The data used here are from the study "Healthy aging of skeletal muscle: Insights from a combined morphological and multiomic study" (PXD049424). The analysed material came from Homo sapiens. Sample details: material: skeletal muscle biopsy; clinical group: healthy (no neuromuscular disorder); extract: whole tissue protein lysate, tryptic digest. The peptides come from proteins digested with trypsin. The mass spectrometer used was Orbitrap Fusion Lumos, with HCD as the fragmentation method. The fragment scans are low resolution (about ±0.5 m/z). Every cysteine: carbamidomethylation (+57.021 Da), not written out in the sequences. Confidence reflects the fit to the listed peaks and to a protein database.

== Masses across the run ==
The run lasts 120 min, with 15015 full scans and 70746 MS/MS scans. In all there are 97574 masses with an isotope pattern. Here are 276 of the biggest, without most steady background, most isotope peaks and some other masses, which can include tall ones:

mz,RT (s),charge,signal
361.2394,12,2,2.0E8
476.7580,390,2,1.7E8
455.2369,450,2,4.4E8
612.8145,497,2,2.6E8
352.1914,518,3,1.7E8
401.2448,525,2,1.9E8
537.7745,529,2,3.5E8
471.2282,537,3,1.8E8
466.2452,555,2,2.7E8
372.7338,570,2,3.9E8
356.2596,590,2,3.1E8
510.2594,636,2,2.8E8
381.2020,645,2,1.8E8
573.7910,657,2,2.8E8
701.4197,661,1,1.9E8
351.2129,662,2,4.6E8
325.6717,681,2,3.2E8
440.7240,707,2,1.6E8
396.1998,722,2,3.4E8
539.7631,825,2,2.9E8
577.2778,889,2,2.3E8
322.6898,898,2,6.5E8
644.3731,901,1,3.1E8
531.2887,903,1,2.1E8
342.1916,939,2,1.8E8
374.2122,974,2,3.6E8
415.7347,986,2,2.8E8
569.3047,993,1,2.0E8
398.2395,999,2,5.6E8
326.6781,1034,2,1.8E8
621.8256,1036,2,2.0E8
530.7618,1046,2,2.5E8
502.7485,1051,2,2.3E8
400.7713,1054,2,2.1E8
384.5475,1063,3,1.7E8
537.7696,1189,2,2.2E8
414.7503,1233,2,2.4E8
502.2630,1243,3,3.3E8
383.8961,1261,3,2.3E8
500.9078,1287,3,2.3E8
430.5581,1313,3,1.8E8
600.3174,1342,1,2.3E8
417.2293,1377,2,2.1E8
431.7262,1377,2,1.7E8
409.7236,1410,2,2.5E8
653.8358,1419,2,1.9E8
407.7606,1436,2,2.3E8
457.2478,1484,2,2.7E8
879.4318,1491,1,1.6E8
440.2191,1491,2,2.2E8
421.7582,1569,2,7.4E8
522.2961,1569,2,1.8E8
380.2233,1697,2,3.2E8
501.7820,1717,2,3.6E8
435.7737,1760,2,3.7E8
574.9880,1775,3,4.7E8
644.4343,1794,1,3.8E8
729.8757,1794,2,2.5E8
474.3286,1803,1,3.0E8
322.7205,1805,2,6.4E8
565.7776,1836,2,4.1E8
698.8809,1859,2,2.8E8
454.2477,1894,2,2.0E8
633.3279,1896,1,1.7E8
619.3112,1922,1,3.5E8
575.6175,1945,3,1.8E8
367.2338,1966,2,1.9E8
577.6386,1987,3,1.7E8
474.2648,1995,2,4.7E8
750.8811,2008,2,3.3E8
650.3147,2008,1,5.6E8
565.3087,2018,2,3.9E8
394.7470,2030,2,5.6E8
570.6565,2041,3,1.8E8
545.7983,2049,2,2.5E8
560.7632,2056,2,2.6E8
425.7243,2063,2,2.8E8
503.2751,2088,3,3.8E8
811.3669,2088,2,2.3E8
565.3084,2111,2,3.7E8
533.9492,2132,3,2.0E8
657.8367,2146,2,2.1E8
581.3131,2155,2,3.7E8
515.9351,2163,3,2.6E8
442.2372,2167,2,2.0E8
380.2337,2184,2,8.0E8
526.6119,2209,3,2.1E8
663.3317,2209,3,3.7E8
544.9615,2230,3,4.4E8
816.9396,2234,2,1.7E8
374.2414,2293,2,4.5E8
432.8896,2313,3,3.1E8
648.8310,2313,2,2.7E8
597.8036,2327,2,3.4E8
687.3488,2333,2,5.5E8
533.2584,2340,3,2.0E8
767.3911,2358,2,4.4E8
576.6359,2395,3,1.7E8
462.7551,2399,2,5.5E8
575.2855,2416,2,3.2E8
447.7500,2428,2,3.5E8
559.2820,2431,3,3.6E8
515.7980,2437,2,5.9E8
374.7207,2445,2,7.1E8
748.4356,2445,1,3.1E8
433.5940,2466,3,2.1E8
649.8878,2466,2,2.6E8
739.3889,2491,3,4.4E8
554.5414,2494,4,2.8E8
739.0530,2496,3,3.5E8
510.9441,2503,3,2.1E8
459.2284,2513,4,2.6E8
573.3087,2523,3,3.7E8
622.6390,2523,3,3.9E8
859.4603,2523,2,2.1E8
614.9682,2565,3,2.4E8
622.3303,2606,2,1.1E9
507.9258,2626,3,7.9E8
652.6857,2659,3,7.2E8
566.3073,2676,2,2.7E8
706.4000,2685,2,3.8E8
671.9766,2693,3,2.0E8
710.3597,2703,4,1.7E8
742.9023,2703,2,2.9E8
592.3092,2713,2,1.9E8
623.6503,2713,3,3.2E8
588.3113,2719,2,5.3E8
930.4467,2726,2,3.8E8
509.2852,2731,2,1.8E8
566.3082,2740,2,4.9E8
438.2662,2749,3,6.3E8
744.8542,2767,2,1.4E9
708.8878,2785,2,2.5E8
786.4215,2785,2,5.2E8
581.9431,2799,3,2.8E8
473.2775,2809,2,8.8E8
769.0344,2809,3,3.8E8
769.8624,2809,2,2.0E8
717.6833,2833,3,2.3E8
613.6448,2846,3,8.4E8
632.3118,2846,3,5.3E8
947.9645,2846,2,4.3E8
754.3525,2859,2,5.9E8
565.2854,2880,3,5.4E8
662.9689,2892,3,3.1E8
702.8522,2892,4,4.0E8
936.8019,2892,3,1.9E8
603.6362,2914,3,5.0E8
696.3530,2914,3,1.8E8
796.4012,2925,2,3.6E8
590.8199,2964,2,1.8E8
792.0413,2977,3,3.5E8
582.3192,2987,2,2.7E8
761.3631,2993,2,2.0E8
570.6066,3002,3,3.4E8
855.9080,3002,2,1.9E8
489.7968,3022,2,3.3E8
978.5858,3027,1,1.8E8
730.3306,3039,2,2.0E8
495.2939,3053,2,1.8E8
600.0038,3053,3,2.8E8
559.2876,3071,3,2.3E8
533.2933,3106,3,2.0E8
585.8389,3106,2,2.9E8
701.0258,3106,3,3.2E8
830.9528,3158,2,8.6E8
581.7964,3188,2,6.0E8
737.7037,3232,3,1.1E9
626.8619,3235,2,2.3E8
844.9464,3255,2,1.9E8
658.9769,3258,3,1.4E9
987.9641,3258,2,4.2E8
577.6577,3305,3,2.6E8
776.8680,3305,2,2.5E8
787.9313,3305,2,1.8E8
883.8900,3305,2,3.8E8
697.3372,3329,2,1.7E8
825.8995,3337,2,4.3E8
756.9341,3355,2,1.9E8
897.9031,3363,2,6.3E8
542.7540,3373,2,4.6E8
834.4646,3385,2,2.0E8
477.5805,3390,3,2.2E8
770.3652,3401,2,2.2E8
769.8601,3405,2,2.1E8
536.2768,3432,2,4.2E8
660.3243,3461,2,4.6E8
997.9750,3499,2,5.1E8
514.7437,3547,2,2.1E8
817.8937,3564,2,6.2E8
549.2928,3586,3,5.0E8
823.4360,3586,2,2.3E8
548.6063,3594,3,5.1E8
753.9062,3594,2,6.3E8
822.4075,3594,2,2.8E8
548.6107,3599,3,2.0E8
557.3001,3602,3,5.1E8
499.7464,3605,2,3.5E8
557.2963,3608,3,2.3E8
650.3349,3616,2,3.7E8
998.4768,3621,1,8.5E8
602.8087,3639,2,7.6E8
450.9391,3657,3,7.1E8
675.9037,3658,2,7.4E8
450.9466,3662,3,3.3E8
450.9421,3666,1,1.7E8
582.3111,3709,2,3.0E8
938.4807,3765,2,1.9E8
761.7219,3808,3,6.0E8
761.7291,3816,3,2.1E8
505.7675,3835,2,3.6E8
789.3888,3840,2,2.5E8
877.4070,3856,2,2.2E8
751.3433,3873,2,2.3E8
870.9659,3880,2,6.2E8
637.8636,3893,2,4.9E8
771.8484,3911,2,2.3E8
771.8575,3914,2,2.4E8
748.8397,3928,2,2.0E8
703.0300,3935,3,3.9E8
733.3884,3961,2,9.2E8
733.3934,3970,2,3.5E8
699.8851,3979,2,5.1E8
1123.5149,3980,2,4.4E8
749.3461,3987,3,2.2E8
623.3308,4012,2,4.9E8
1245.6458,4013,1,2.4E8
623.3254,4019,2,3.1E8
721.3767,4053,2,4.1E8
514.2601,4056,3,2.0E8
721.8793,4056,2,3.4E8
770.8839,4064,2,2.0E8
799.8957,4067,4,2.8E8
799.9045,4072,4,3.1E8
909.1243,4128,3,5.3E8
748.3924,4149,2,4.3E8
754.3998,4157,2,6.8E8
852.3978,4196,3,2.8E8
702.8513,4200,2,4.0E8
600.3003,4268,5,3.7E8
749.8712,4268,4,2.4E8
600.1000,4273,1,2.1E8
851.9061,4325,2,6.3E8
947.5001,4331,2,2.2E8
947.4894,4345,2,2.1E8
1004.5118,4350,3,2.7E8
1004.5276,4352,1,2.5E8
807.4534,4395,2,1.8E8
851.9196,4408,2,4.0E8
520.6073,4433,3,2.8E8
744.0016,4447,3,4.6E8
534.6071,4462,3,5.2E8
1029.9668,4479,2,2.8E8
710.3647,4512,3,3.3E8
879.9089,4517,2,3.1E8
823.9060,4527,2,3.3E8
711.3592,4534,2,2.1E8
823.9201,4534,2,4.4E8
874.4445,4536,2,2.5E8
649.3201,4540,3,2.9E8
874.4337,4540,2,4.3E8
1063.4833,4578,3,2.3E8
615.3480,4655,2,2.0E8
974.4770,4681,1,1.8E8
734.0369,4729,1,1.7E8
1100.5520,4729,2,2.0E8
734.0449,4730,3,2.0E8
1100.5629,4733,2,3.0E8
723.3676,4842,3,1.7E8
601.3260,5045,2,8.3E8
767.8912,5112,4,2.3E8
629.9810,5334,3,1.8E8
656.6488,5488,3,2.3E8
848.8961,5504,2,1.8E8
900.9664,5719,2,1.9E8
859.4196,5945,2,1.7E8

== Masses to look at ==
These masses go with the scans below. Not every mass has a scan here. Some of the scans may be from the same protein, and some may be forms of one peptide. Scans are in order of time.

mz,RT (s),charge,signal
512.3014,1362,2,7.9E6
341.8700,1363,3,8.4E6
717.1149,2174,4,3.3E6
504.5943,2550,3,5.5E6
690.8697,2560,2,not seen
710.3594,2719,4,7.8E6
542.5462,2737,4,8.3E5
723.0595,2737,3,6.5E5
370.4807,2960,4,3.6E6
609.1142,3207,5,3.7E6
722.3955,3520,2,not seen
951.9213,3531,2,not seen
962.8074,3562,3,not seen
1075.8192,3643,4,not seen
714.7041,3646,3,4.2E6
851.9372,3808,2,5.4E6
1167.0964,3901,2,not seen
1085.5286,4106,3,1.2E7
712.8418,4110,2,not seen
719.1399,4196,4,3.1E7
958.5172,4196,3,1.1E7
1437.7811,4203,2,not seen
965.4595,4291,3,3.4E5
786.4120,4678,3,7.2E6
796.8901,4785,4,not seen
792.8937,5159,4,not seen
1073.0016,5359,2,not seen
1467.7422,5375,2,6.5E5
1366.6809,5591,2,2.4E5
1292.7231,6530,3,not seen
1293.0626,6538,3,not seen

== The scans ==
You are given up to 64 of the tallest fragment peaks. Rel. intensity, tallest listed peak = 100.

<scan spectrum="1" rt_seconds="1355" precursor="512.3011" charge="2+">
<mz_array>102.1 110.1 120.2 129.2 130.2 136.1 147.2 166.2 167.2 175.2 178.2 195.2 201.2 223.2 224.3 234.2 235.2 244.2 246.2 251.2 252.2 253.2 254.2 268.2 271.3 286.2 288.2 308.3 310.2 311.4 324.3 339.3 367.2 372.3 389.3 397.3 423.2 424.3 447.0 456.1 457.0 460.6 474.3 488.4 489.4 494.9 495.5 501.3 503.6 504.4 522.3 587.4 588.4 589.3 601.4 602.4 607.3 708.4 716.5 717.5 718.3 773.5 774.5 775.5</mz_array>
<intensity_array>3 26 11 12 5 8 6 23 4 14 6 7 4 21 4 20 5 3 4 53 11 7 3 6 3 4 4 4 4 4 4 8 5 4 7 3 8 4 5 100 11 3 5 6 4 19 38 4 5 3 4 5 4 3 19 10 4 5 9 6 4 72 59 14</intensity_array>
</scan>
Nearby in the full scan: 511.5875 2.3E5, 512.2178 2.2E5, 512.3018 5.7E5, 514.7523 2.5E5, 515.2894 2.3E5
Fragment assignments: 456.1 y8++, 773.5 y7, 251.2 b2, 110.1 imm(H), 223.2 a2, 234.2 b2-NH3, 601.4 y5, 175.2 y1, 602.4 y5 13C, 716.5 y6, 423.2 b4, 389.3 y3, 488.4 y4, 708.4 a7, 288.2 y2, 308.3 b3, 372.3 y3-NH3, 271.3 y2-NH3
First choice: LHGDLVTIR (firm)
Source protein: Titin (TTN, Q8WZ42)

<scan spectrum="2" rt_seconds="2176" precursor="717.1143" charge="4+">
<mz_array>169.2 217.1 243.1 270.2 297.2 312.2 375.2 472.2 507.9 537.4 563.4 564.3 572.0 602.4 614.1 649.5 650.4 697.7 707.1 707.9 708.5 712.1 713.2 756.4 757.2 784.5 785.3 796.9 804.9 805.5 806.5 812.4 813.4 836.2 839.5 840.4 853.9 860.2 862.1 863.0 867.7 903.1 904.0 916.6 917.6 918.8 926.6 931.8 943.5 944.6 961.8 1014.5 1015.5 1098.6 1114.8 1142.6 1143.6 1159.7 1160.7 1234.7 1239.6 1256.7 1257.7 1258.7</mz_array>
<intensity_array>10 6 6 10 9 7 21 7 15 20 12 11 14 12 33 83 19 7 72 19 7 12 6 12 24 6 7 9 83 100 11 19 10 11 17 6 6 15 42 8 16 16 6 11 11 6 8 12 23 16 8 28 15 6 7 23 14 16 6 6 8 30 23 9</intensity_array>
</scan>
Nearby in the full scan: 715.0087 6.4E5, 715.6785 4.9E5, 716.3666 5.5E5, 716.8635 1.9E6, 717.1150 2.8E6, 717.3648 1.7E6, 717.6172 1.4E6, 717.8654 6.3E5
Fragment assignments: 649.5 y12++, 804.9 y15++, 707.1 y13++, 862.1 y16++, 614.1 y11++, 1256.7 b12, 1014.5 b10, 1142.6 b11, 943.5 b9, 1257.7 b12 13C, 375.2 y3, 812.4 b8, 944.6 b9 13C, 903.1 y25+++, 1015.5 b10 13C, 507.9 b10++, 1143.6 b11 13C, 572.0 b11++, 602.4 b6, 756.4 y14++, 916.6 y8, 836.2 y23+++, 270.2 b3-H2O, 813.4 b8 13C, 961.8 y18++, 1239.6 b12-NH3
First choice: ASEASRPIMAQNPVDAPGRPEVTDVTR picked at isotope +1 (good)
Source protein: Titin (TTN, Q8WZ42)

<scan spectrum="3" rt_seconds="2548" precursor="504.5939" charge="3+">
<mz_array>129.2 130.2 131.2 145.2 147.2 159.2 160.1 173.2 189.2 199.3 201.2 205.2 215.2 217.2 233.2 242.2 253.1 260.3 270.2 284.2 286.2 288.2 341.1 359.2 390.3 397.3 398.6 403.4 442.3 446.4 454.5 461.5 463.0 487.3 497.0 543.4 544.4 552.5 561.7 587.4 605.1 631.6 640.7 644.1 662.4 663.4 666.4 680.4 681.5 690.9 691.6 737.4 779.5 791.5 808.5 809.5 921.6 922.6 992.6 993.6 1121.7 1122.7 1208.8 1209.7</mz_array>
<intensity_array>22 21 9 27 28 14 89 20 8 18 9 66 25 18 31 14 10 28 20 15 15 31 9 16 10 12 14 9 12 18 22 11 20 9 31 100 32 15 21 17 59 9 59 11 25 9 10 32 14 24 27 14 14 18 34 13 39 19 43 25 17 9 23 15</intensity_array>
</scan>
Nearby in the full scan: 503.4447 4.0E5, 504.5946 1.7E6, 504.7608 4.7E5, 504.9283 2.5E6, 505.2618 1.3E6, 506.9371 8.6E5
Fragment assignments: 543.4 y4, 205.2 a2, 640.7 y11++, 605.1 y10++, 992.6 y8, 921.6 y7, 808.5 y6, 680.4 y5, 544.4 y4 13C, 233.2 b2, 497.0 y8++, 260.3 y2, 147.2 y1, 662.4 y5-H2O, 993.6 y8 13C, 215.2 b2-H2O, 690.9 y12++, 1208.8 y10, 129.2 y1-H2O, 561.7 y9++, 922.6 y7 13C, 446.4 y3, 791.5 y6-NH3, 1121.7 y9, 286.2 b3-H2O, 552.5 y9-H2O++, 1209.7 y10 13C, 242.2 y2-H2O, 159.2 imm(W), 681.5 y5 13C, 809.5 y6 13C, 461.5 y7++, 1122.7 y9 13C
First choice: MTASEALQHPWLK (firm)
Source protein: Titin (TTN, Q8WZ42)

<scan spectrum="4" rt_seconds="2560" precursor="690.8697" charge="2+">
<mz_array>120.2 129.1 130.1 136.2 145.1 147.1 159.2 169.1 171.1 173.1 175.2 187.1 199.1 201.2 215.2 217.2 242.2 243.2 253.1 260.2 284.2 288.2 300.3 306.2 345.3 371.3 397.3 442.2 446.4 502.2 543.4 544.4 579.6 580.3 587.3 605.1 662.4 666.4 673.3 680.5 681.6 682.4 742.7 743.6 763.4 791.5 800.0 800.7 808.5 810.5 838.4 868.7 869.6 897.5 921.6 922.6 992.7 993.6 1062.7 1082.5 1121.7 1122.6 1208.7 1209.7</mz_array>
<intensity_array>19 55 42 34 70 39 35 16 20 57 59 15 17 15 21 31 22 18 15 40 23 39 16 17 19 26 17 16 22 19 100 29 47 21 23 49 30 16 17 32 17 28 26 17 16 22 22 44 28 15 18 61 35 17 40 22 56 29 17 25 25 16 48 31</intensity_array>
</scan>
Against scan 3, the neutral mass is about 131.04 Da lighter. Recurring here: that scan's y4, y5, y6, y7, y8, y9, y10 and y10++.
Fragment assignments: 543.4 y4, 145.1 a2, 173.1 b2, 992.7 y8, 129.1 y1-H2O, 605.1 y10++, 1208.7 y10, 921.6 y7, 260.2 y2, 147.1 y1, 159.2 imm(W), 680.5 y5, 1209.7 y10 13C, 662.4 y5-H2O, 993.6 y8 13C, 544.4 y4 13C, 808.5 y6, 371.3 b4-H2O, 1121.7 y9, 242.2 b3-H2O, 446.4 y3, 922.6 y7 13C, 838.4 b8, 681.6 y5 13C, 442.2 b5-H2O, 1122.6 y9 13C, 810.5 a8
First choice: TASEALQHPWLK (firm)
Source protein: Titin (TTN, Q8WZ42)

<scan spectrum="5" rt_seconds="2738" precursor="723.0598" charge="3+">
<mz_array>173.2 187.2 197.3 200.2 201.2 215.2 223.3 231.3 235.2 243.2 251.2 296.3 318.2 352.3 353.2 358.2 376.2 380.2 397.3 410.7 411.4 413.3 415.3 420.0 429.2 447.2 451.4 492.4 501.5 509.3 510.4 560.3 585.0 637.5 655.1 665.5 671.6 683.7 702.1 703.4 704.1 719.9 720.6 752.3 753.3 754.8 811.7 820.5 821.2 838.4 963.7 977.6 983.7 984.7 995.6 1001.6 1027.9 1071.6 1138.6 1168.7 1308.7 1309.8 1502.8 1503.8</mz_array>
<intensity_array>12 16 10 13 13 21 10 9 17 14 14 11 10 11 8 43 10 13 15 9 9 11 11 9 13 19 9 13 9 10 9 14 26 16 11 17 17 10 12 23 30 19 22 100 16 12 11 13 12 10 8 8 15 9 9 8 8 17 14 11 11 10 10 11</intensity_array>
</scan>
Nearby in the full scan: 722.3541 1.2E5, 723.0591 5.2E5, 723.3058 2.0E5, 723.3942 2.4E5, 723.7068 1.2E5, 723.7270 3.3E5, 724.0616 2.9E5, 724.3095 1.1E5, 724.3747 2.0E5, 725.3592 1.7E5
Fragment assignments: 752.3 y13++, 703.4 y12++, 215.2 b2, 665.5 b6, 187.2 a2, 397.3 b4-H2O, 820.5 y14++, 415.3 b4, 1503.8 y13 13C, 655.1 y11++, 1308.7 y11, 1502.8 y13, 1309.8 y11 13C, 995.6 y8, 1027.9 y18++
First choice: LTVTLHPPPTDSTLRPM(ox)FK (good)
Source protein: Titin (TTN, Q8WZ42)

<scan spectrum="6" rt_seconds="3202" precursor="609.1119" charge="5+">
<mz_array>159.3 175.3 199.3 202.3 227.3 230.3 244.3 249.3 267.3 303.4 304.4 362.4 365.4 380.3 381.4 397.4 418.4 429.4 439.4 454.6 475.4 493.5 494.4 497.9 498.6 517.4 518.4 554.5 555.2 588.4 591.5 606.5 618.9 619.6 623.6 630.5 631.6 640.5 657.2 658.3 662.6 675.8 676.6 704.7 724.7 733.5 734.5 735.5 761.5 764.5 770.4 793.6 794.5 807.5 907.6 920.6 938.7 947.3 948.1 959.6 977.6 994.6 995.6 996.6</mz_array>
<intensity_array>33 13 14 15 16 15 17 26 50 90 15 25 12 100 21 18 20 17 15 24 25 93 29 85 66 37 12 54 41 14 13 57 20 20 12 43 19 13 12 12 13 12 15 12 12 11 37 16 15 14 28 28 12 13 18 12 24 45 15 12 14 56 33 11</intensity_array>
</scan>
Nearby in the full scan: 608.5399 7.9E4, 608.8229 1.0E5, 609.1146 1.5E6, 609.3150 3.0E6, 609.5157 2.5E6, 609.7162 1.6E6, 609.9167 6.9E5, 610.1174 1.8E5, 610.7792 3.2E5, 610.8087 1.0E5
Fragment assignments: 380.3 b3, 493.5 b4, 303.4 y2, 497.9 y8++, 606.5 b5, 994.6 y8, 554.5 y9++, 267.3 b2, 947.3 y17++, 630.5 y5, 734.5 b6, 517.4 y4, 159.3 imm(W), 995.6 y8 13C, 494.4 b4 13C, 793.6 y6, 362.4 b3-H2O, 475.4 b4-H2O, 454.6 y7++, 381.4 b3 13C, 418.4 y3, 631.6 y5 13C, 397.4 y6++, 907.6 y7, 735.5 b6 13C, 175.3 y1, 794.5 y6 13C, 518.4 y4 13C, 704.7 y12++, 920.6 b7
First choice: EHIIIQWTKPESDGGNEISNYLVDKR (firm)
Source protein: Titin (TTN, Q8WZ42)

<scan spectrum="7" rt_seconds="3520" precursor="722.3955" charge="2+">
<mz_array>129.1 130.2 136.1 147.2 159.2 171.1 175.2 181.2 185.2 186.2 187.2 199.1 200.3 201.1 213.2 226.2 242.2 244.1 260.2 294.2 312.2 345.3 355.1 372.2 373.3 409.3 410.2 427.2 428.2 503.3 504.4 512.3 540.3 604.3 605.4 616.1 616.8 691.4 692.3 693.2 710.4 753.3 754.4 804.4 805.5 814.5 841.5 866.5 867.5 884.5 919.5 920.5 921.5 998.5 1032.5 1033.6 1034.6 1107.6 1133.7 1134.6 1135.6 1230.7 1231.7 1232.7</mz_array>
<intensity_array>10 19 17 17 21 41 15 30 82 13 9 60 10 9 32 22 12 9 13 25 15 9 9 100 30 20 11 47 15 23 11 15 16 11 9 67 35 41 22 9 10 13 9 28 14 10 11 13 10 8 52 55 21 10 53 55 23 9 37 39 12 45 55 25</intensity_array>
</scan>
Fragment assignments: 372.2 y3, 185.2 a2, 616.1 y11++, 1032.5 y9, 919.5 y8, 1230.7 y11, 691.4 y6, 1133.7 y10, 213.2 b2, 373.3 y3 13C, 804.4 y7, 503.3 y4, 692.3 y6 13C, 147.2 y1, 805.5 y7 13C, 604.3 y5, 129.1 y1-H2O
First choice: VLPTIDLSTMPQK picked at isotope +1 (fair)
Source protein: Titin (TTN, Q8WZ42), if the peptide is right

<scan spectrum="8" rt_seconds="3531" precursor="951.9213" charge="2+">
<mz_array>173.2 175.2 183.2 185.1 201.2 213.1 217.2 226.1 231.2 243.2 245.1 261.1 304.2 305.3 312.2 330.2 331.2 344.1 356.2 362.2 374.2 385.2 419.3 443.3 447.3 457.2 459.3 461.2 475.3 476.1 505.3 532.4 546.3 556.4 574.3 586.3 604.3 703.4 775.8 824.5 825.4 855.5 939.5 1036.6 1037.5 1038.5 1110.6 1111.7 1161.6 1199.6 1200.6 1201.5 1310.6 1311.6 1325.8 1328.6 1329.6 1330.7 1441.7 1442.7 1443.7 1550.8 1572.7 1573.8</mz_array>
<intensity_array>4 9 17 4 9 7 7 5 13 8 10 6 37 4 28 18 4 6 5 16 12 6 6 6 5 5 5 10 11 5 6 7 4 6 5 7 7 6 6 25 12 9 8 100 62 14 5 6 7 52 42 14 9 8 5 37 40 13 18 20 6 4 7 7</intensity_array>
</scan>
Fragment assignments: 1036.6 y8, 1037.5 y8 13C, 1199.6 y9, 1200.6 y9 13C, 304.2 y2, 1328.6 y10, 312.2 b3-H2O, 824.5 y6, 1442.7 y11 13C, 1441.7 y11, 330.2 b3, 183.2 b2-H2O, 825.4 y6 13C, 461.2 b4, 175.2 y1, 201.2 b2, 1310.6 y10-H2O, 939.5 y7, 1573.8 y12 13C, 1572.7 y12, 532.4 y4, 703.4 b6, 419.3 y3, 443.3 b4-H2O, 556.4 b5-H2O, 574.3 b5, 173.2 a2, 546.3 a5
First choice: VTEMLEYPDYELDER picked at isotope +1 (good)
Source protein: Titin (TTN, Q8WZ42)

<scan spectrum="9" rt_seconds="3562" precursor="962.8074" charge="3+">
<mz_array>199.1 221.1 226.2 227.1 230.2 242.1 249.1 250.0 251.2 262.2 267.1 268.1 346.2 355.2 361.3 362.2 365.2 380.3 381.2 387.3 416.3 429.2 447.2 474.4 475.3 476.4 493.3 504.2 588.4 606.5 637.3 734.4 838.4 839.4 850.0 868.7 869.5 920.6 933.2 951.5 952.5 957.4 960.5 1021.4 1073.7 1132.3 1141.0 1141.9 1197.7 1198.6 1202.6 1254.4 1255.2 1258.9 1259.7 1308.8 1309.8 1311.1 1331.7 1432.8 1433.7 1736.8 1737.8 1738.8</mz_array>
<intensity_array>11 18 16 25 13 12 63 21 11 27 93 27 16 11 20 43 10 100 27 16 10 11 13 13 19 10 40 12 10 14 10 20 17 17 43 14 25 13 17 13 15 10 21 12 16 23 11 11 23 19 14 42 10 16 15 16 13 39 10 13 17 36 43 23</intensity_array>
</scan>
Against scan 6, the neutral mass is about 155.12 Da lighter. Recurring here: scan 6's b2, b3, b4, b5, b6 and b7. Shifted by that mass, divided by the ion's charge: that scan's y17++ to 869.5 (y16++ here).
Fragment assignments: 380.3 b3, 267.1 b2, 249.1 b2-H2O, 362.2 b3-H2O, 1737.8 y16, 1254.4 y22++, 493.3 b4, 1311.1 y23++, 381.2 b3 13C, 262.2 y2, 869.5 y16++, 1132.3 y20-H2O++, 1738.8 y16 13C, 1197.7 y21++, 361.3 y3, 734.4 b6, 475.3 b4-H2O, 838.4 y7, 606.5 b5, 951.5 y8, 920.6 b7, 474.4 y4, 1141.0 y20++, 637.3 y5, 588.4 b5-H2O
First choice: EHIIIQWTKPESDGGN(deam)EISNYLVDK (tentative) or EHIIIQWTKPESDGGNEISN(deam)YLVDK (speculative)
Source protein: Titin (TTN, Q8WZ42)

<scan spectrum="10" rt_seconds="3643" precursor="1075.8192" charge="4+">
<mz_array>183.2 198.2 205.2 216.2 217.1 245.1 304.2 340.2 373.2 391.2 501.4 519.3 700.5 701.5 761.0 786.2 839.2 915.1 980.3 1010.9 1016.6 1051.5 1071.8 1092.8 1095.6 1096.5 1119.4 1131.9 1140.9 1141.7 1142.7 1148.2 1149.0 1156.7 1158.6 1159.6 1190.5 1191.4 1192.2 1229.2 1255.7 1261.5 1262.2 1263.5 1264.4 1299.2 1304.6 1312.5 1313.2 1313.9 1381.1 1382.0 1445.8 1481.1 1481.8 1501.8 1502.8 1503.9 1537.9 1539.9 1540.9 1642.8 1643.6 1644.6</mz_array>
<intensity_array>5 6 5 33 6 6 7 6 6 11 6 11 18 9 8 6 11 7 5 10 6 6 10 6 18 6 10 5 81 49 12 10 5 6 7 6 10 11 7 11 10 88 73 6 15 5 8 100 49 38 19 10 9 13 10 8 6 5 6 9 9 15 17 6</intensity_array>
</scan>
Fragment assignments: 1312.5 y24++, 1261.5 y35+++, 1140.9 y21++, 1381.1 y25++, 1095.6 b11-H2O or y30+++, 1264.4 y23++, 1642.8 y30++, 1481.1 y27++, 1229.2 y34+++, 839.2 b16++, 391.2 b4, 519.3 b5, 1119.4 y31+++, 1010.9 b19++, 1190.5 y22++, 1539.9 b15, 1445.8 y26++, 1540.9 b15 13C, 304.2 b3, 1016.6 b10, 1537.9 y28++, 1092.8 y20++, 373.2 b4-H2O, 501.4 b5-H2O, 205.2 b2
First choice: FGVSKPLESAPIIAEHPFVPPSAPTRPEVYHVSANAMSIR(cit) (speculative) or FGVSKPLESAPIIAEHPFVPPSAPTRPEVYHVSAN(deam)AMSIR (speculative)
Source protein: Titin (TTN, Q8WZ42), if the peptide is right

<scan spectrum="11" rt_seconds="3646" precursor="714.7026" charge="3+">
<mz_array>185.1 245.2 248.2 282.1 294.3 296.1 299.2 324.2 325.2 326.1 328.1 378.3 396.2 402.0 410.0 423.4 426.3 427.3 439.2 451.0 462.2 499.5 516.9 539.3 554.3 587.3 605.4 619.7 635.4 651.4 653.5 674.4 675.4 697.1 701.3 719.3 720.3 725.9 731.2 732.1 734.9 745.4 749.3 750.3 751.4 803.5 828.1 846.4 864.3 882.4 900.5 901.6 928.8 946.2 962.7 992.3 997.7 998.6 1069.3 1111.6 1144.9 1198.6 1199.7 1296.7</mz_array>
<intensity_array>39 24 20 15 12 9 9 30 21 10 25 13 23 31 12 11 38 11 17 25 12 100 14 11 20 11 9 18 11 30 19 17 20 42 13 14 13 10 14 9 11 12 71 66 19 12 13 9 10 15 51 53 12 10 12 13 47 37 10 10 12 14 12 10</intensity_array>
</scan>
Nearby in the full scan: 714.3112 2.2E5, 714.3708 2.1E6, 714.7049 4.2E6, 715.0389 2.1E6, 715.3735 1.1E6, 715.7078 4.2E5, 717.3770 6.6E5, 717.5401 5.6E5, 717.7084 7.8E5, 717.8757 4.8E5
Fragment assignments: 499.5 y9++, 749.3 b7, 900.5 y8, 997.7 y9, 697.1 y13++, 426.3 b4, 451.0 y8++, 248.2 y2, 674.4 y6, 803.5 y7, 294.3 b3-H2O, 462.2 y4, 427.3 b4 13C, 734.9 b14++, 1296.7 y12, 725.9 b14-H2O++, 846.4 b8
First choice: TPLNPPEPPSN(deam)PPEVLDVTK (fair) or TPLN(deam)PPEPPSNPPEVLDVTK (speculative) or TPLNPPEPPSNPPEVLDVTK picked at isotope +1 (speculative)
Source protein: Titin (TTN, Q8WZ42)

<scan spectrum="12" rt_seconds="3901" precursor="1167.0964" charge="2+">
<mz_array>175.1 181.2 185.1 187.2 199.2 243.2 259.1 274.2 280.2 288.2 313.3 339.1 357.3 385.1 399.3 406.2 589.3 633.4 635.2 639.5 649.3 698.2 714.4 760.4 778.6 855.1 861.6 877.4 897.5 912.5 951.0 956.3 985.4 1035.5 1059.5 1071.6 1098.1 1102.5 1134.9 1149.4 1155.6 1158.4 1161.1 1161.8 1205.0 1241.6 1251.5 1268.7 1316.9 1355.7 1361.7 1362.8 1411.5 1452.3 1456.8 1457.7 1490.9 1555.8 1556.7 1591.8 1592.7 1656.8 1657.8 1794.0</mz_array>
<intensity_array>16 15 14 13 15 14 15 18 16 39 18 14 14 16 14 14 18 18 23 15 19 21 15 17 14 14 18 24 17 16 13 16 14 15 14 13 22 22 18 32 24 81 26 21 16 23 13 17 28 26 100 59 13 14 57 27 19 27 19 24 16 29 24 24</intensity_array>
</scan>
Fragment assignments: 1158.4 precursor-H2O++, 1456.8 y12, 1656.8 y14, 1555.8 y13, 1457.7 y12 13C, 1355.7 y11, 1794.0 y15, 1657.8 y14 13C, 877.4 b8, 1155.6 y9, 635.2 y10++, 1556.7 y13 13C, 649.3 a6, 897.5 y15++, 1268.7 y10, 760.4 b7-H2O, 280.2 b3-H2O, 175.1 y1, 912.5 y7, 181.2 b2-H2O, 199.2 b2, 778.6 b7 or y13++
First choice: PTVLEHTVTSLNEGEQYLFR (firm)
Source protein: Titin (TTN, Q8WZ42)

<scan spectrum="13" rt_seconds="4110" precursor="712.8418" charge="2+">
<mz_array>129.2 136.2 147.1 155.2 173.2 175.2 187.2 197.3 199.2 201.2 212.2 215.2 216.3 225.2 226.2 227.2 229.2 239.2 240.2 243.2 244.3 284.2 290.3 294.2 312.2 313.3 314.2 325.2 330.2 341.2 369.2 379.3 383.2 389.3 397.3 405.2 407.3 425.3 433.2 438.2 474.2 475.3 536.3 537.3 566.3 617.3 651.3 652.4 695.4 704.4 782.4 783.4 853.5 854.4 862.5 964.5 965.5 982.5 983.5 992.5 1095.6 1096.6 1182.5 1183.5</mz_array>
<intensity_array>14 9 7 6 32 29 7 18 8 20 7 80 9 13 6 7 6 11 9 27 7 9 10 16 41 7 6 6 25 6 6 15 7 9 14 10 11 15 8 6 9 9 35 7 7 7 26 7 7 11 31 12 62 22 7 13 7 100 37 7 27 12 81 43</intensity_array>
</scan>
Fragment assignments: 982.5 y8, 1182.5 y10, 215.2 a2, 853.5 y7, 1183.5 y10 13C, 312.2 b3-H2O, 983.5 y8 13C, 536.3 y4, 782.4 y6, 175.2 y1, 243.2 b2, 1095.6 y9, 651.3 y5, 330.2 b3, 854.4 y7 13C, 425.3 b4-H2O, 225.2 b2-H2O, 964.5 y8-H2O, 783.4 y6 13C, 1096.6 y9 13C, 290.3 y2, 389.3 y3, 652.4 y5 13C, 537.3 y4 13C
First choice: EISIEAMDFVDR (firm)
Source protein: Titin (TTN, Q8WZ42)

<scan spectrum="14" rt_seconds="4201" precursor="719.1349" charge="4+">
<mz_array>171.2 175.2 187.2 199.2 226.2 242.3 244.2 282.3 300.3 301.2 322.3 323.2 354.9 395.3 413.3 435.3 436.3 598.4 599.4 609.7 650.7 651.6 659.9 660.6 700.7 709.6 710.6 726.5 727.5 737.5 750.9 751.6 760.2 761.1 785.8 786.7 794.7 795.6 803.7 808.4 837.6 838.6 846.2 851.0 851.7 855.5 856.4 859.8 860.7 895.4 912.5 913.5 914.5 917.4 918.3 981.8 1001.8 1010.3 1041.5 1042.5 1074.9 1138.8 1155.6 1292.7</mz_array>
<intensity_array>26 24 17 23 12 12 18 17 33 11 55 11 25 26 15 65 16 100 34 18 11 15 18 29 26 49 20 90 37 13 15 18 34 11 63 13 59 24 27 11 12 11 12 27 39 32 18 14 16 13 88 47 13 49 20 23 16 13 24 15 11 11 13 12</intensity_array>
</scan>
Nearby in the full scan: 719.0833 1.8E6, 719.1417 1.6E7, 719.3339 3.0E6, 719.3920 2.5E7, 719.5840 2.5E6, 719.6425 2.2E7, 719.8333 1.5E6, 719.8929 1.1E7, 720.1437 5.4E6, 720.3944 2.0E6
Relative to scan 12, this peptide measures about 540.33 Da heavier. Shared peaks include that scan's y1, y7 and y9.
Fragment assignments: 598.4 y4, 726.5 y5, 912.5 y7, 435.3 y3, 794.7 b15-H2O++, 322.3 y2, 709.6 b13++, 917.4 b17++, 913.5 y7 13C, 851.7 b23+++ or b16-NH3++, 727.5 y5 13C, 599.4 y4 13C, 760.2 b14++, 300.3 b3, 855.5 y6, 803.7 b15++, 171.2 a2, 395.3 b4-H2O, 700.7 b13-H2O++, 175.2 y1, 1041.5 y8, 981.8 b18++, 199.2 b2, 659.9 b12++, 609.7 b11++, 856.4 y6 13C, 282.3 b3-H2O, 436.3 y3 13C, 1042.5 y8 13C, 413.3 b4, 1155.6 y9, 1010.3 b19++, 1074.9 b20++, 1138.8 b21++
First choice: VVTLKPTVLEHTVTSLNEGEQYLFR (good)
Source protein: Titin (TTN, Q8WZ42)

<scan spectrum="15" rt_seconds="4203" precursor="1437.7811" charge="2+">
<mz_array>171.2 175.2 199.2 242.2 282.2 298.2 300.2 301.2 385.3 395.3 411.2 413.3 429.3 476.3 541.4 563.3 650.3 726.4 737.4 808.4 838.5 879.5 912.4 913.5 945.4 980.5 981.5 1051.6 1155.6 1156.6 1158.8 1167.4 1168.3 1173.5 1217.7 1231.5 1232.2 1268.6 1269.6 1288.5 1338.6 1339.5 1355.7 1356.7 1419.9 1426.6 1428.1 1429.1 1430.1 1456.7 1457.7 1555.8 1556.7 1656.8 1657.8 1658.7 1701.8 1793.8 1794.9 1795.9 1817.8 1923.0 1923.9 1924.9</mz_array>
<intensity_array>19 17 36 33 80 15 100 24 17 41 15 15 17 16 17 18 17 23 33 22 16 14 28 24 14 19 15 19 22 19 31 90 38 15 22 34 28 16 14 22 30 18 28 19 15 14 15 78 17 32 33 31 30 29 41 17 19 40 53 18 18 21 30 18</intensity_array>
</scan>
Fragment assignments: 300.2 b3, 1167.4 y20++, 282.2 b3-H2O, 1429.1 precursor-NH3++, 1794.9 y15 13C, 395.3 b4-H2O, 1793.8 y15, 199.2 b2, 1231.5 y21++, 1457.7 y12 13C, 1456.7 y12, 1555.8 y13, 1556.7 y13 13C, 1338.6 y11-NH3 or y23++, 1923.9 y16 13C, 1656.8 y14, 1355.7 y11, 912.4 y7, 726.4 y5, 1217.7 b11, 1155.6 y9, 1923.0 y16, 1356.7 y11 13C, 171.2 a2, 1156.6 y9 13C, 175.2 y1, 541.4 b5, 385.3 a4, 838.5 b8 or y6-NH3, 1268.6 y10, 413.3 b4, 1428.1 precursor-H2O++, 1269.6 y10 13C
First choice: VVTLKPTVLEHTVTSLNEGEQYLFR picked at isotope +1 (good) or VVTLKPTVLEHTVTSLN(deam)EGEQYLFR (speculative)
Source protein: Titin (TTN, Q8WZ42)

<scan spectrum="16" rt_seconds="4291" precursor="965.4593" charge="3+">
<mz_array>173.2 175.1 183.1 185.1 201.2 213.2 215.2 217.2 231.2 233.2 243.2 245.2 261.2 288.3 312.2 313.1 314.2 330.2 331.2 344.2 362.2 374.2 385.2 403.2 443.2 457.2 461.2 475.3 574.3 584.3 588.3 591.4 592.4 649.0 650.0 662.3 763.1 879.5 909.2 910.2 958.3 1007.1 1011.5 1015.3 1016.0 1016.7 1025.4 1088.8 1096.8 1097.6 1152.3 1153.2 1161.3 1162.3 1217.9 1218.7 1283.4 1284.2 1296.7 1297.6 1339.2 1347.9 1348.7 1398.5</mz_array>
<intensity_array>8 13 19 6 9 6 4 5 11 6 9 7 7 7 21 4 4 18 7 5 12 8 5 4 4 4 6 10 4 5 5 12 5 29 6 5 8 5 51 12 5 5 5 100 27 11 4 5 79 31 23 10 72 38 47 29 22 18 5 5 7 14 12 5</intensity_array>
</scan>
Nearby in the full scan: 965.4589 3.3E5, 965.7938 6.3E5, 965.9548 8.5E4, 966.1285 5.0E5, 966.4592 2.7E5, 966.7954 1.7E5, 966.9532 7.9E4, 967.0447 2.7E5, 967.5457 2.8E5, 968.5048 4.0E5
Fragment assignments: 1015.3 y16++, 1096.8 y17++, 1161.3 y18++, 909.2 y14++, 1217.9 y19++, 649.0 y10++, 1152.3 y18-H2O++ or b18++, 1283.4 y20++, 312.2 b3-H2O, 183.1 b2-H2O, 330.2 b3, 1347.9 y21++, 175.1 y1, 591.4 y5, 231.2 b4++, 201.2 b2, 173.2 a2, 763.1 y12++, 461.2 b4, 1296.7 y10, 592.4 y5 13C, 1011.5 y8, 1297.6 y10 13C, 584.3 y9++, 1398.5 y22++, 403.2 y3-H2O, 574.3 b5, 443.2 b4-H2O
First choice: VTEMLEYPDYELDERYQEGIFVR (firm)
Source protein: Titin (TTN, Q8WZ42)

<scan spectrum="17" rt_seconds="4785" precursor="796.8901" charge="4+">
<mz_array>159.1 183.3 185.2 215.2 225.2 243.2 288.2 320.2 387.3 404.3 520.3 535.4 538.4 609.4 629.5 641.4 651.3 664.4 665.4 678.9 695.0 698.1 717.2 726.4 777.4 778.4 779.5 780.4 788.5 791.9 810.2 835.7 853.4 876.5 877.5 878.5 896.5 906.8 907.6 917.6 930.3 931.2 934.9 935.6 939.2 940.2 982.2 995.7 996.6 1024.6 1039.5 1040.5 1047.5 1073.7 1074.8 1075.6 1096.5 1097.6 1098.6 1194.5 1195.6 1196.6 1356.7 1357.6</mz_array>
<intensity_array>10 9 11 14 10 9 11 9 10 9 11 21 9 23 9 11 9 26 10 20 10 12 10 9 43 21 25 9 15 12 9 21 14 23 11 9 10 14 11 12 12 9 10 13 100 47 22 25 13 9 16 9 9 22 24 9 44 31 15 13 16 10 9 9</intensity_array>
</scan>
Fragment assignments: 939.2 b17++, 1096.5 y9, 777.4 y6, 1097.6 y9 13C, 664.4 y5, 995.7 b18++, 609.4 b6, 876.5 y7, 1073.7 b20++, 778.4 y6 13C, 535.4 y4, 1039.5 y8, 1195.6 y10 or y21++, 520.3 b5-H2O or y8++, 225.2 b2, 665.4 y5 13C, 387.3 y3-NH3, 159.1 imm(W), 896.5 b8, 320.2 b3-H2O, 1040.5 y8 13C, 1024.6 b9, 404.3 y3, 538.4 b5
First choice: HSISLAWTKPM(ox)YDGGTDIVGYVLEMQEK (firm)
Source protein: Titin (TTN, Q8WZ42)

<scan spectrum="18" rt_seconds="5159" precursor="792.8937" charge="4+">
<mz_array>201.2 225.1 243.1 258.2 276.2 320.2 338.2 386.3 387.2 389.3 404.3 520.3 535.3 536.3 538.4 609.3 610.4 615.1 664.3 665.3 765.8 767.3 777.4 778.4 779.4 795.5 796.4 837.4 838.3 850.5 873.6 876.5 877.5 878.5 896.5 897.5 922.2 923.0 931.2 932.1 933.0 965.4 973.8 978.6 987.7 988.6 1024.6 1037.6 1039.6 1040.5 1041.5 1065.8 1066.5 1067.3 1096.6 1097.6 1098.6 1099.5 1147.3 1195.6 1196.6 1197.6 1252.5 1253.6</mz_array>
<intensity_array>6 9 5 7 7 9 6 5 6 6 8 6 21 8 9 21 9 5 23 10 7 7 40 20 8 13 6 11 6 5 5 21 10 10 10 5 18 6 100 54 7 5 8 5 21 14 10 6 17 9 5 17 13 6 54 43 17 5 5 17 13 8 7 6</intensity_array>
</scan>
Compared with scan 17, the neutral mass is about 15.99 Da lighter. Shared peaks include scan 17's b8, y3, y4, y5, y6, y7, y8 and y9. Shifted by that mass, divided by the ion's charge: scan 17's b17++ to 931.2, b18++ to 987.7, b20++ to 1065.8.
Fragment assignments: 931.2 b17++, 1096.6 y9, 1097.6 y9 13C, 777.4 y6, 664.3 y5, 876.5 y7, 609.3 b6, 535.3 y4, 987.7 b18++, 778.4 y6 13C, 922.2 b17-H2O++, 1039.6 y8, 1195.6 y10, 1065.8 b20++, 795.5 b7, 896.5 b8, 1024.6 b9 or y18++, 665.3 y5 13C, 1040.5 y8 13C, 225.1 b2, 320.2 b3-H2O, 610.4 b6 13C, 538.4 b5, 536.3 y4 13C, 404.3 y3, 276.2 y2, 1252.5 b11, 258.2 y2-H2O, 387.2 y3-NH3, 338.2 b3, 1253.6 b11 13C, 796.4 b7 13C, 1147.3 b21++, 873.6 b16++, 897.5 b8 13C, 978.6 b18-H2O++, 386.3 y3-H2O
First choice: HSISLAWTKPMYDGGTDIVGYVLEMQEK (firm)
Source protein: Titin (TTN, Q8WZ42)

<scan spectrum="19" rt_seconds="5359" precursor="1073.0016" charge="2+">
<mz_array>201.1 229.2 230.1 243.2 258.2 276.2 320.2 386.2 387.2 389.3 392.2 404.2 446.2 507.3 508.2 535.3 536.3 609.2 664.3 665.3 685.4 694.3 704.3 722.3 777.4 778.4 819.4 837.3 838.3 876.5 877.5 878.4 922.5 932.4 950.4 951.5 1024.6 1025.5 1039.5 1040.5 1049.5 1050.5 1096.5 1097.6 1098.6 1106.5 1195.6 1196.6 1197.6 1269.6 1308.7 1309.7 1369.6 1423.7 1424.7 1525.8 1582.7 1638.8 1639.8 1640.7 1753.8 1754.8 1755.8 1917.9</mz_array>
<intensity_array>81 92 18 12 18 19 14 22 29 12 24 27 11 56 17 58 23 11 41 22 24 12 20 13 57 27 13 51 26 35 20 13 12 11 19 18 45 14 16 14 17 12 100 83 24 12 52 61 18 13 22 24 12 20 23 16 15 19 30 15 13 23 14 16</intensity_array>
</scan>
Relative to scan 18, this peptide measures about 1023.56 Da lighter. Recurring here: scan 18's y3, y4, y5, y6, y7, y8, y9 and y10. Moved by the same mass: that scan's b11 to 229.2 (b2 here).
Fragment assignments: 1096.5 y9, 229.2 b2, 1097.6 y9 13C, 201.1 a2, 535.3 y4, 777.4 y6, 507.3 b4, 1195.6 y10, 837.3 b8, 1024.6 y18++, 664.3 y5, 876.5 y7, 387.2 y3-NH3, 778.4 y6 13C, 404.2 y3, 838.3 b8 13C, 392.2 b3, 665.3 y5 13C, 386.2 y3-H2O, 1308.7 y11, 1423.7 y12, 704.3 b7-H2O, 1638.8 y15, 950.4 b9, 276.2 y2, 258.2 y2-H2O, 508.2 b4 13C, 1049.5 b10, 1039.5 y8, 1582.7 a15, 1269.6 b12, 1753.8 y16, 819.4 b8-H2O, 722.3 b7, 1050.5 b10 13C, 922.5 a9, 1106.5 b11, 694.3 a7, 932.4 b9-H2O
First choice: PMYDGGTDIVGYVLEMQEK (firm)
Source protein: Titin (TTN, Q8WZ42)

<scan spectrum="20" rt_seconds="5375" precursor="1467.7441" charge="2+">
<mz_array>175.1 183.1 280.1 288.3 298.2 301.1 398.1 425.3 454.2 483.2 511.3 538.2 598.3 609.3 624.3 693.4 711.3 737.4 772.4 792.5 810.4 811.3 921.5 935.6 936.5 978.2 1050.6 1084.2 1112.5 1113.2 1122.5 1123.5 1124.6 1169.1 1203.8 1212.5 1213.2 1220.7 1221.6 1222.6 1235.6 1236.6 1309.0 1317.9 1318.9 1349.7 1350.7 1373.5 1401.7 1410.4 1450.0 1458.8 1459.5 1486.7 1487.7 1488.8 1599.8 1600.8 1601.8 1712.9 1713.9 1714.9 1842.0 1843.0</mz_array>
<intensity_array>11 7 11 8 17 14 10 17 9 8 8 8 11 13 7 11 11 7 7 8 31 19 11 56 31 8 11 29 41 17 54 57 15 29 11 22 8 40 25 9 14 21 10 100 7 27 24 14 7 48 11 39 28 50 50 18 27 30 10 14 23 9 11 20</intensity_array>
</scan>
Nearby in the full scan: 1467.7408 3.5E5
Fragment assignments: 1317.9 y23++, 935.6 y7, 1486.7 y12, 1487.7 y12 13C, 1410.4 y25++, 1112.5 y19++, 1220.7 y10, 1458.8 precursor-H2O++, 936.5 y7 13C, 1600.8 y13 13C, 1084.2 y18++, 1169.1 y20++, 1349.7 y11, 1599.8 y13, 1221.6 y10 13C, 1350.7 y11 13C, 425.3 y3, 301.1 b3, 1712.9 y14, 609.3 y5, 175.1 y1, 921.5 y15++, 598.3 b6, 693.4 b7-H2O, 1842.0 y15, 1050.6 y8, 711.3 b7, 398.1 b4, 1222.6 b12, 1714.9 b16, 538.2 y4, 288.3 y2, 483.2 a5, 978.2 y16++, 511.3 b5, 772.4 y6
First choice: DGQPLSLGPN(deam)IEIIHEGLDYYALHIR (fair)
Source protein: Titin (TTN, Q8WZ42), if the peptide is right

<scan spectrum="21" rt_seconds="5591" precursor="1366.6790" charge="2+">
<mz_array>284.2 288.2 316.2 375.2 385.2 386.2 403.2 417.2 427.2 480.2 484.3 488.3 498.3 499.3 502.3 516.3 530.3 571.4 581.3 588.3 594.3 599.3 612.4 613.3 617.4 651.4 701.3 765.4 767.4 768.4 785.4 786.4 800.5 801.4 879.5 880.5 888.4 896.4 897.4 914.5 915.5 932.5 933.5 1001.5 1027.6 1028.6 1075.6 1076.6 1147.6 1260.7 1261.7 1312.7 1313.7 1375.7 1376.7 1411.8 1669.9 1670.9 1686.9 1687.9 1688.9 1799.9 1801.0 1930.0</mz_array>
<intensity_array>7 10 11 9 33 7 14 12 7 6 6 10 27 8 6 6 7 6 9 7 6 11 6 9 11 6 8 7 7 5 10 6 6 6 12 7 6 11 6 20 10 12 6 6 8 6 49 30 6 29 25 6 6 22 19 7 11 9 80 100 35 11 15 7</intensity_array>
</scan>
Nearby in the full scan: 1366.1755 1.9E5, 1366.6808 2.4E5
Fragment assignments: 1687.9 y16, 1688.9 y16 13C, 385.2 b4-H2O, 1076.6 y9, 498.3 b5-H2O, 1261.7 y12, 914.5 b8-H2O, 1376.7 y13, 1801.0 y17, 403.2 b4, 932.5 b8, 1669.9 y16-H2O, 599.3 b6-H2O, 617.4 b6, 915.5 b8-H2O 13C, 488.3 y4 or a5, 785.4 b7-H2O, 375.2 y3, 499.3 b5-H2O 13C, 1027.6 b9-H2O, 765.4 y6, 1930.0 y18, 284.2 b3-H2O, 516.3 b5, 933.5 b8 13C, 651.4 y5, 1147.6 y10
First choice: DSVTITWEIPTIDGGAPVN(deam)NYIVEK (fair) or DSVTITWEIPTIDGGAPVNN(deam)YIVEK (speculative)
Source protein: Titin (TTN, Q8WZ42)

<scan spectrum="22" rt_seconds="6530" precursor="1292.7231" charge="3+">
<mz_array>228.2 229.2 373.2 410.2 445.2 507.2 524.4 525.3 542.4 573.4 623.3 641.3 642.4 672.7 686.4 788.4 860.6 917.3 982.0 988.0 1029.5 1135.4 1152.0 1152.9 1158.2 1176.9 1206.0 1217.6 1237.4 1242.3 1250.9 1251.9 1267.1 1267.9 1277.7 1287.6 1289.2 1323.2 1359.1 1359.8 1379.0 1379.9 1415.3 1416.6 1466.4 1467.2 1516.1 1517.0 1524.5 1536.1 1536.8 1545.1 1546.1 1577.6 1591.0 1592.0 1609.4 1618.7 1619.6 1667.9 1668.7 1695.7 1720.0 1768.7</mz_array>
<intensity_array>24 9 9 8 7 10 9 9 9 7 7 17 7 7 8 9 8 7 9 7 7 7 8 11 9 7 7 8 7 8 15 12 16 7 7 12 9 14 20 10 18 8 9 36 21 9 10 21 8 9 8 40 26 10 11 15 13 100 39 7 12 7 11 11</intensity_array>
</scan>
Fragment assignments: 1618.7 y30++, 1545.1 y29++, 1416.6 y26++, 228.2 b2, 1359.1 y25++, 1379.0 y13, 641.3 b6, 1267.1 y23++, 1250.9 y12, 1323.2 y24++, 1609.4 y30-H2O++, 1251.9 y12 13C, 1152.9 y21++, 1591.0 y15, 1768.7 y33++, 1516.1 y28++, 373.2 y3, 788.4 b7, 524.4 b5-H2O, 1536.1 y29-H2O++, 542.4 b5, 982.0 y18++, 686.4 y6, 410.2 b4-H2O, 1379.9 y13 13C, 1667.9 y31++, 623.3 b6-H2O, 573.4 y5, 642.4 b6 13C
First choice: VQLSNVFGTVDAILDVEIQ(deam)DKPDKPTGPIVIEALLK (speculative)
Source protein: Titin (TTN, Q8WZ42), if the peptide is right

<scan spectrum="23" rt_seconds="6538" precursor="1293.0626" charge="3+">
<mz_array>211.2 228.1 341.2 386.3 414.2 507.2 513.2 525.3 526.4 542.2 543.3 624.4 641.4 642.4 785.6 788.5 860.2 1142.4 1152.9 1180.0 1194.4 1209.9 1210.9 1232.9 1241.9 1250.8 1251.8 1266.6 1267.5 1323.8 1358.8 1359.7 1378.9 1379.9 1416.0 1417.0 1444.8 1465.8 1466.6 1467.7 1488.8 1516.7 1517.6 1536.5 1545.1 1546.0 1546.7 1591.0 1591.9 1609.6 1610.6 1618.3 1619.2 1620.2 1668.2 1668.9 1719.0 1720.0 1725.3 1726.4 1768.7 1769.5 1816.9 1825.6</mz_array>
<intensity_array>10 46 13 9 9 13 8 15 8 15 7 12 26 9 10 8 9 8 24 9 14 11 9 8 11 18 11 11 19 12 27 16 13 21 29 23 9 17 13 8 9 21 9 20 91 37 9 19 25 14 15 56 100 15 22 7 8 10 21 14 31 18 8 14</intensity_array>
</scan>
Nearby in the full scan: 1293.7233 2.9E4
Fragment assignments: 1545.1 y29++, 1618.3 y30++, 228.1 b2, 1768.7 y33++, 1358.8 y25++, 641.4 b6, 1152.9 y21++, 1668.2 y31++, 1725.3 y32++, 1516.7 y28++, 1591.0 y15, 1250.8 y12, 1465.8 y27++, 542.2 b5, 525.3 b5-NH3, 1378.9 y13, 341.2 b3, 624.4 b6-NH3, 1251.8 y12 13C, 1266.6 y23++, 1720.0 y16 13C, 211.2 b2-NH3, 785.6 y7, 642.4 b6 13C, 860.2 y16++, 1719.0 y16, 1816.9 y17-NH3, 1142.4 b11-H2O, 788.5 b7
First choice: VQLSNVFGTVDAILDVEIQ(deam)DKPDKPTGPIVIEALLK picked at isotope +1 (good)
Source protein: Titin (TTN, Q8WZ42)

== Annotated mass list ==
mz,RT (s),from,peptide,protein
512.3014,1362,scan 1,LHGDLVTIR,TTN
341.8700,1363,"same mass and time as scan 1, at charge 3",LHGDLVTIR,TTN
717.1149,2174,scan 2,ASEASRPIMAQNPVDAPGRPEVTDVTR picked at isotope +1,TTN
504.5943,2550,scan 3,MTASEALQHPWLK,TTN
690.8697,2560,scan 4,TASEALQHPWLK,TTN
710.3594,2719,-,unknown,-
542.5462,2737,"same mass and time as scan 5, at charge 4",LTVTLHPPPTDSTLRPM(ox)FK,TTN
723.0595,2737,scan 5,LTVTLHPPPTDSTLRPM(ox)FK,TTN
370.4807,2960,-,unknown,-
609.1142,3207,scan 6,EHIIIQWTKPESDGGNEISNYLVDKR,TTN
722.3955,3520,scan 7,VLPTIDLSTMPQK picked at isotope +1 (uncertain),"TTN, if the peptide is right"
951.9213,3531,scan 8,VTEMLEYPDYELDER picked at isotope +1,TTN
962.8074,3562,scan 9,EHIIIQWTKPESDGGN(deam)EISNYLVDK (site uncertain),TTN
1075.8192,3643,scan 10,FGVSKPLESAPIIAEHPFVPPSAPTRPEVYHVSANAMSIR(cit) (only a guess),"TTN, if the peptide is right"
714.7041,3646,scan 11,TPLNPPEPPSN(deam)PPEVLDVTK (modification uncertain),TTN
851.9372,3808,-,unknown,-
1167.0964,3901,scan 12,PTVLEHTVTSLNEGEQYLFR,TTN
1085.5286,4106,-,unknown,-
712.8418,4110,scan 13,EISIEAMDFVDR,TTN
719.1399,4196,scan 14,VVTLKPTVLEHTVTSLNEGEQYLFR,TTN
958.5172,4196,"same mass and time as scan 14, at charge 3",VVTLKPTVLEHTVTSLNEGEQYLFR,TTN
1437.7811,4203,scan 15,VVTLKPTVLEHTVTSLNEGEQYLFR picked at isotope +1,TTN
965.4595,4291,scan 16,VTEMLEYPDYELDERYQEGIFVR,TTN
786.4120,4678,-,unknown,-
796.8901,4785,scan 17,HSISLAWTKPM(ox)YDGGTDIVGYVLEMQEK,TTN
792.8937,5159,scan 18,HSISLAWTKPMYDGGTDIVGYVLEMQEK,TTN
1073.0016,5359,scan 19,PMYDGGTDIVGYVLEMQEK,TTN
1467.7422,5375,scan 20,DGQPLSLGPN(deam)IEIIHEGLDYYALHIR (uncertain),"TTN, if the peptide is right"
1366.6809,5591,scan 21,DSVTITWEIPTIDGGAPVN(deam)NYIVEK (site uncertain),TTN
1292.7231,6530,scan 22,VQLSNVFGTVDAILDVEIQ(deam)DKPDKPTGPIVIEALLK (only a guess),"TTN, if the peptide is right"
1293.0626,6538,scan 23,VQLSNVFGTVDAILDVEIQ(deam)DKPDKPTGPIVIEALLK picked at isotope +1,TTN

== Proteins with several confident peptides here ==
- Scans 1, 2, 3, 4, 5, 6, 8, 9, 11, 12, 13, 14, 15, 16, 17, 18, 19, 21 and 23: 17 peptides of Titin (TTN, Q8WZ42). These scans cover residues 29853-29879, 29979-29987, 30181-30206, 30283-30310, 30479-30503, 30611-30635, 31054-31076, 31251-31270, 31629-31664, 32400-32411, 32421-32433 and 32707-32725 of its 34350 residues. Scans 7, 10, 20 and 22 may belong here too.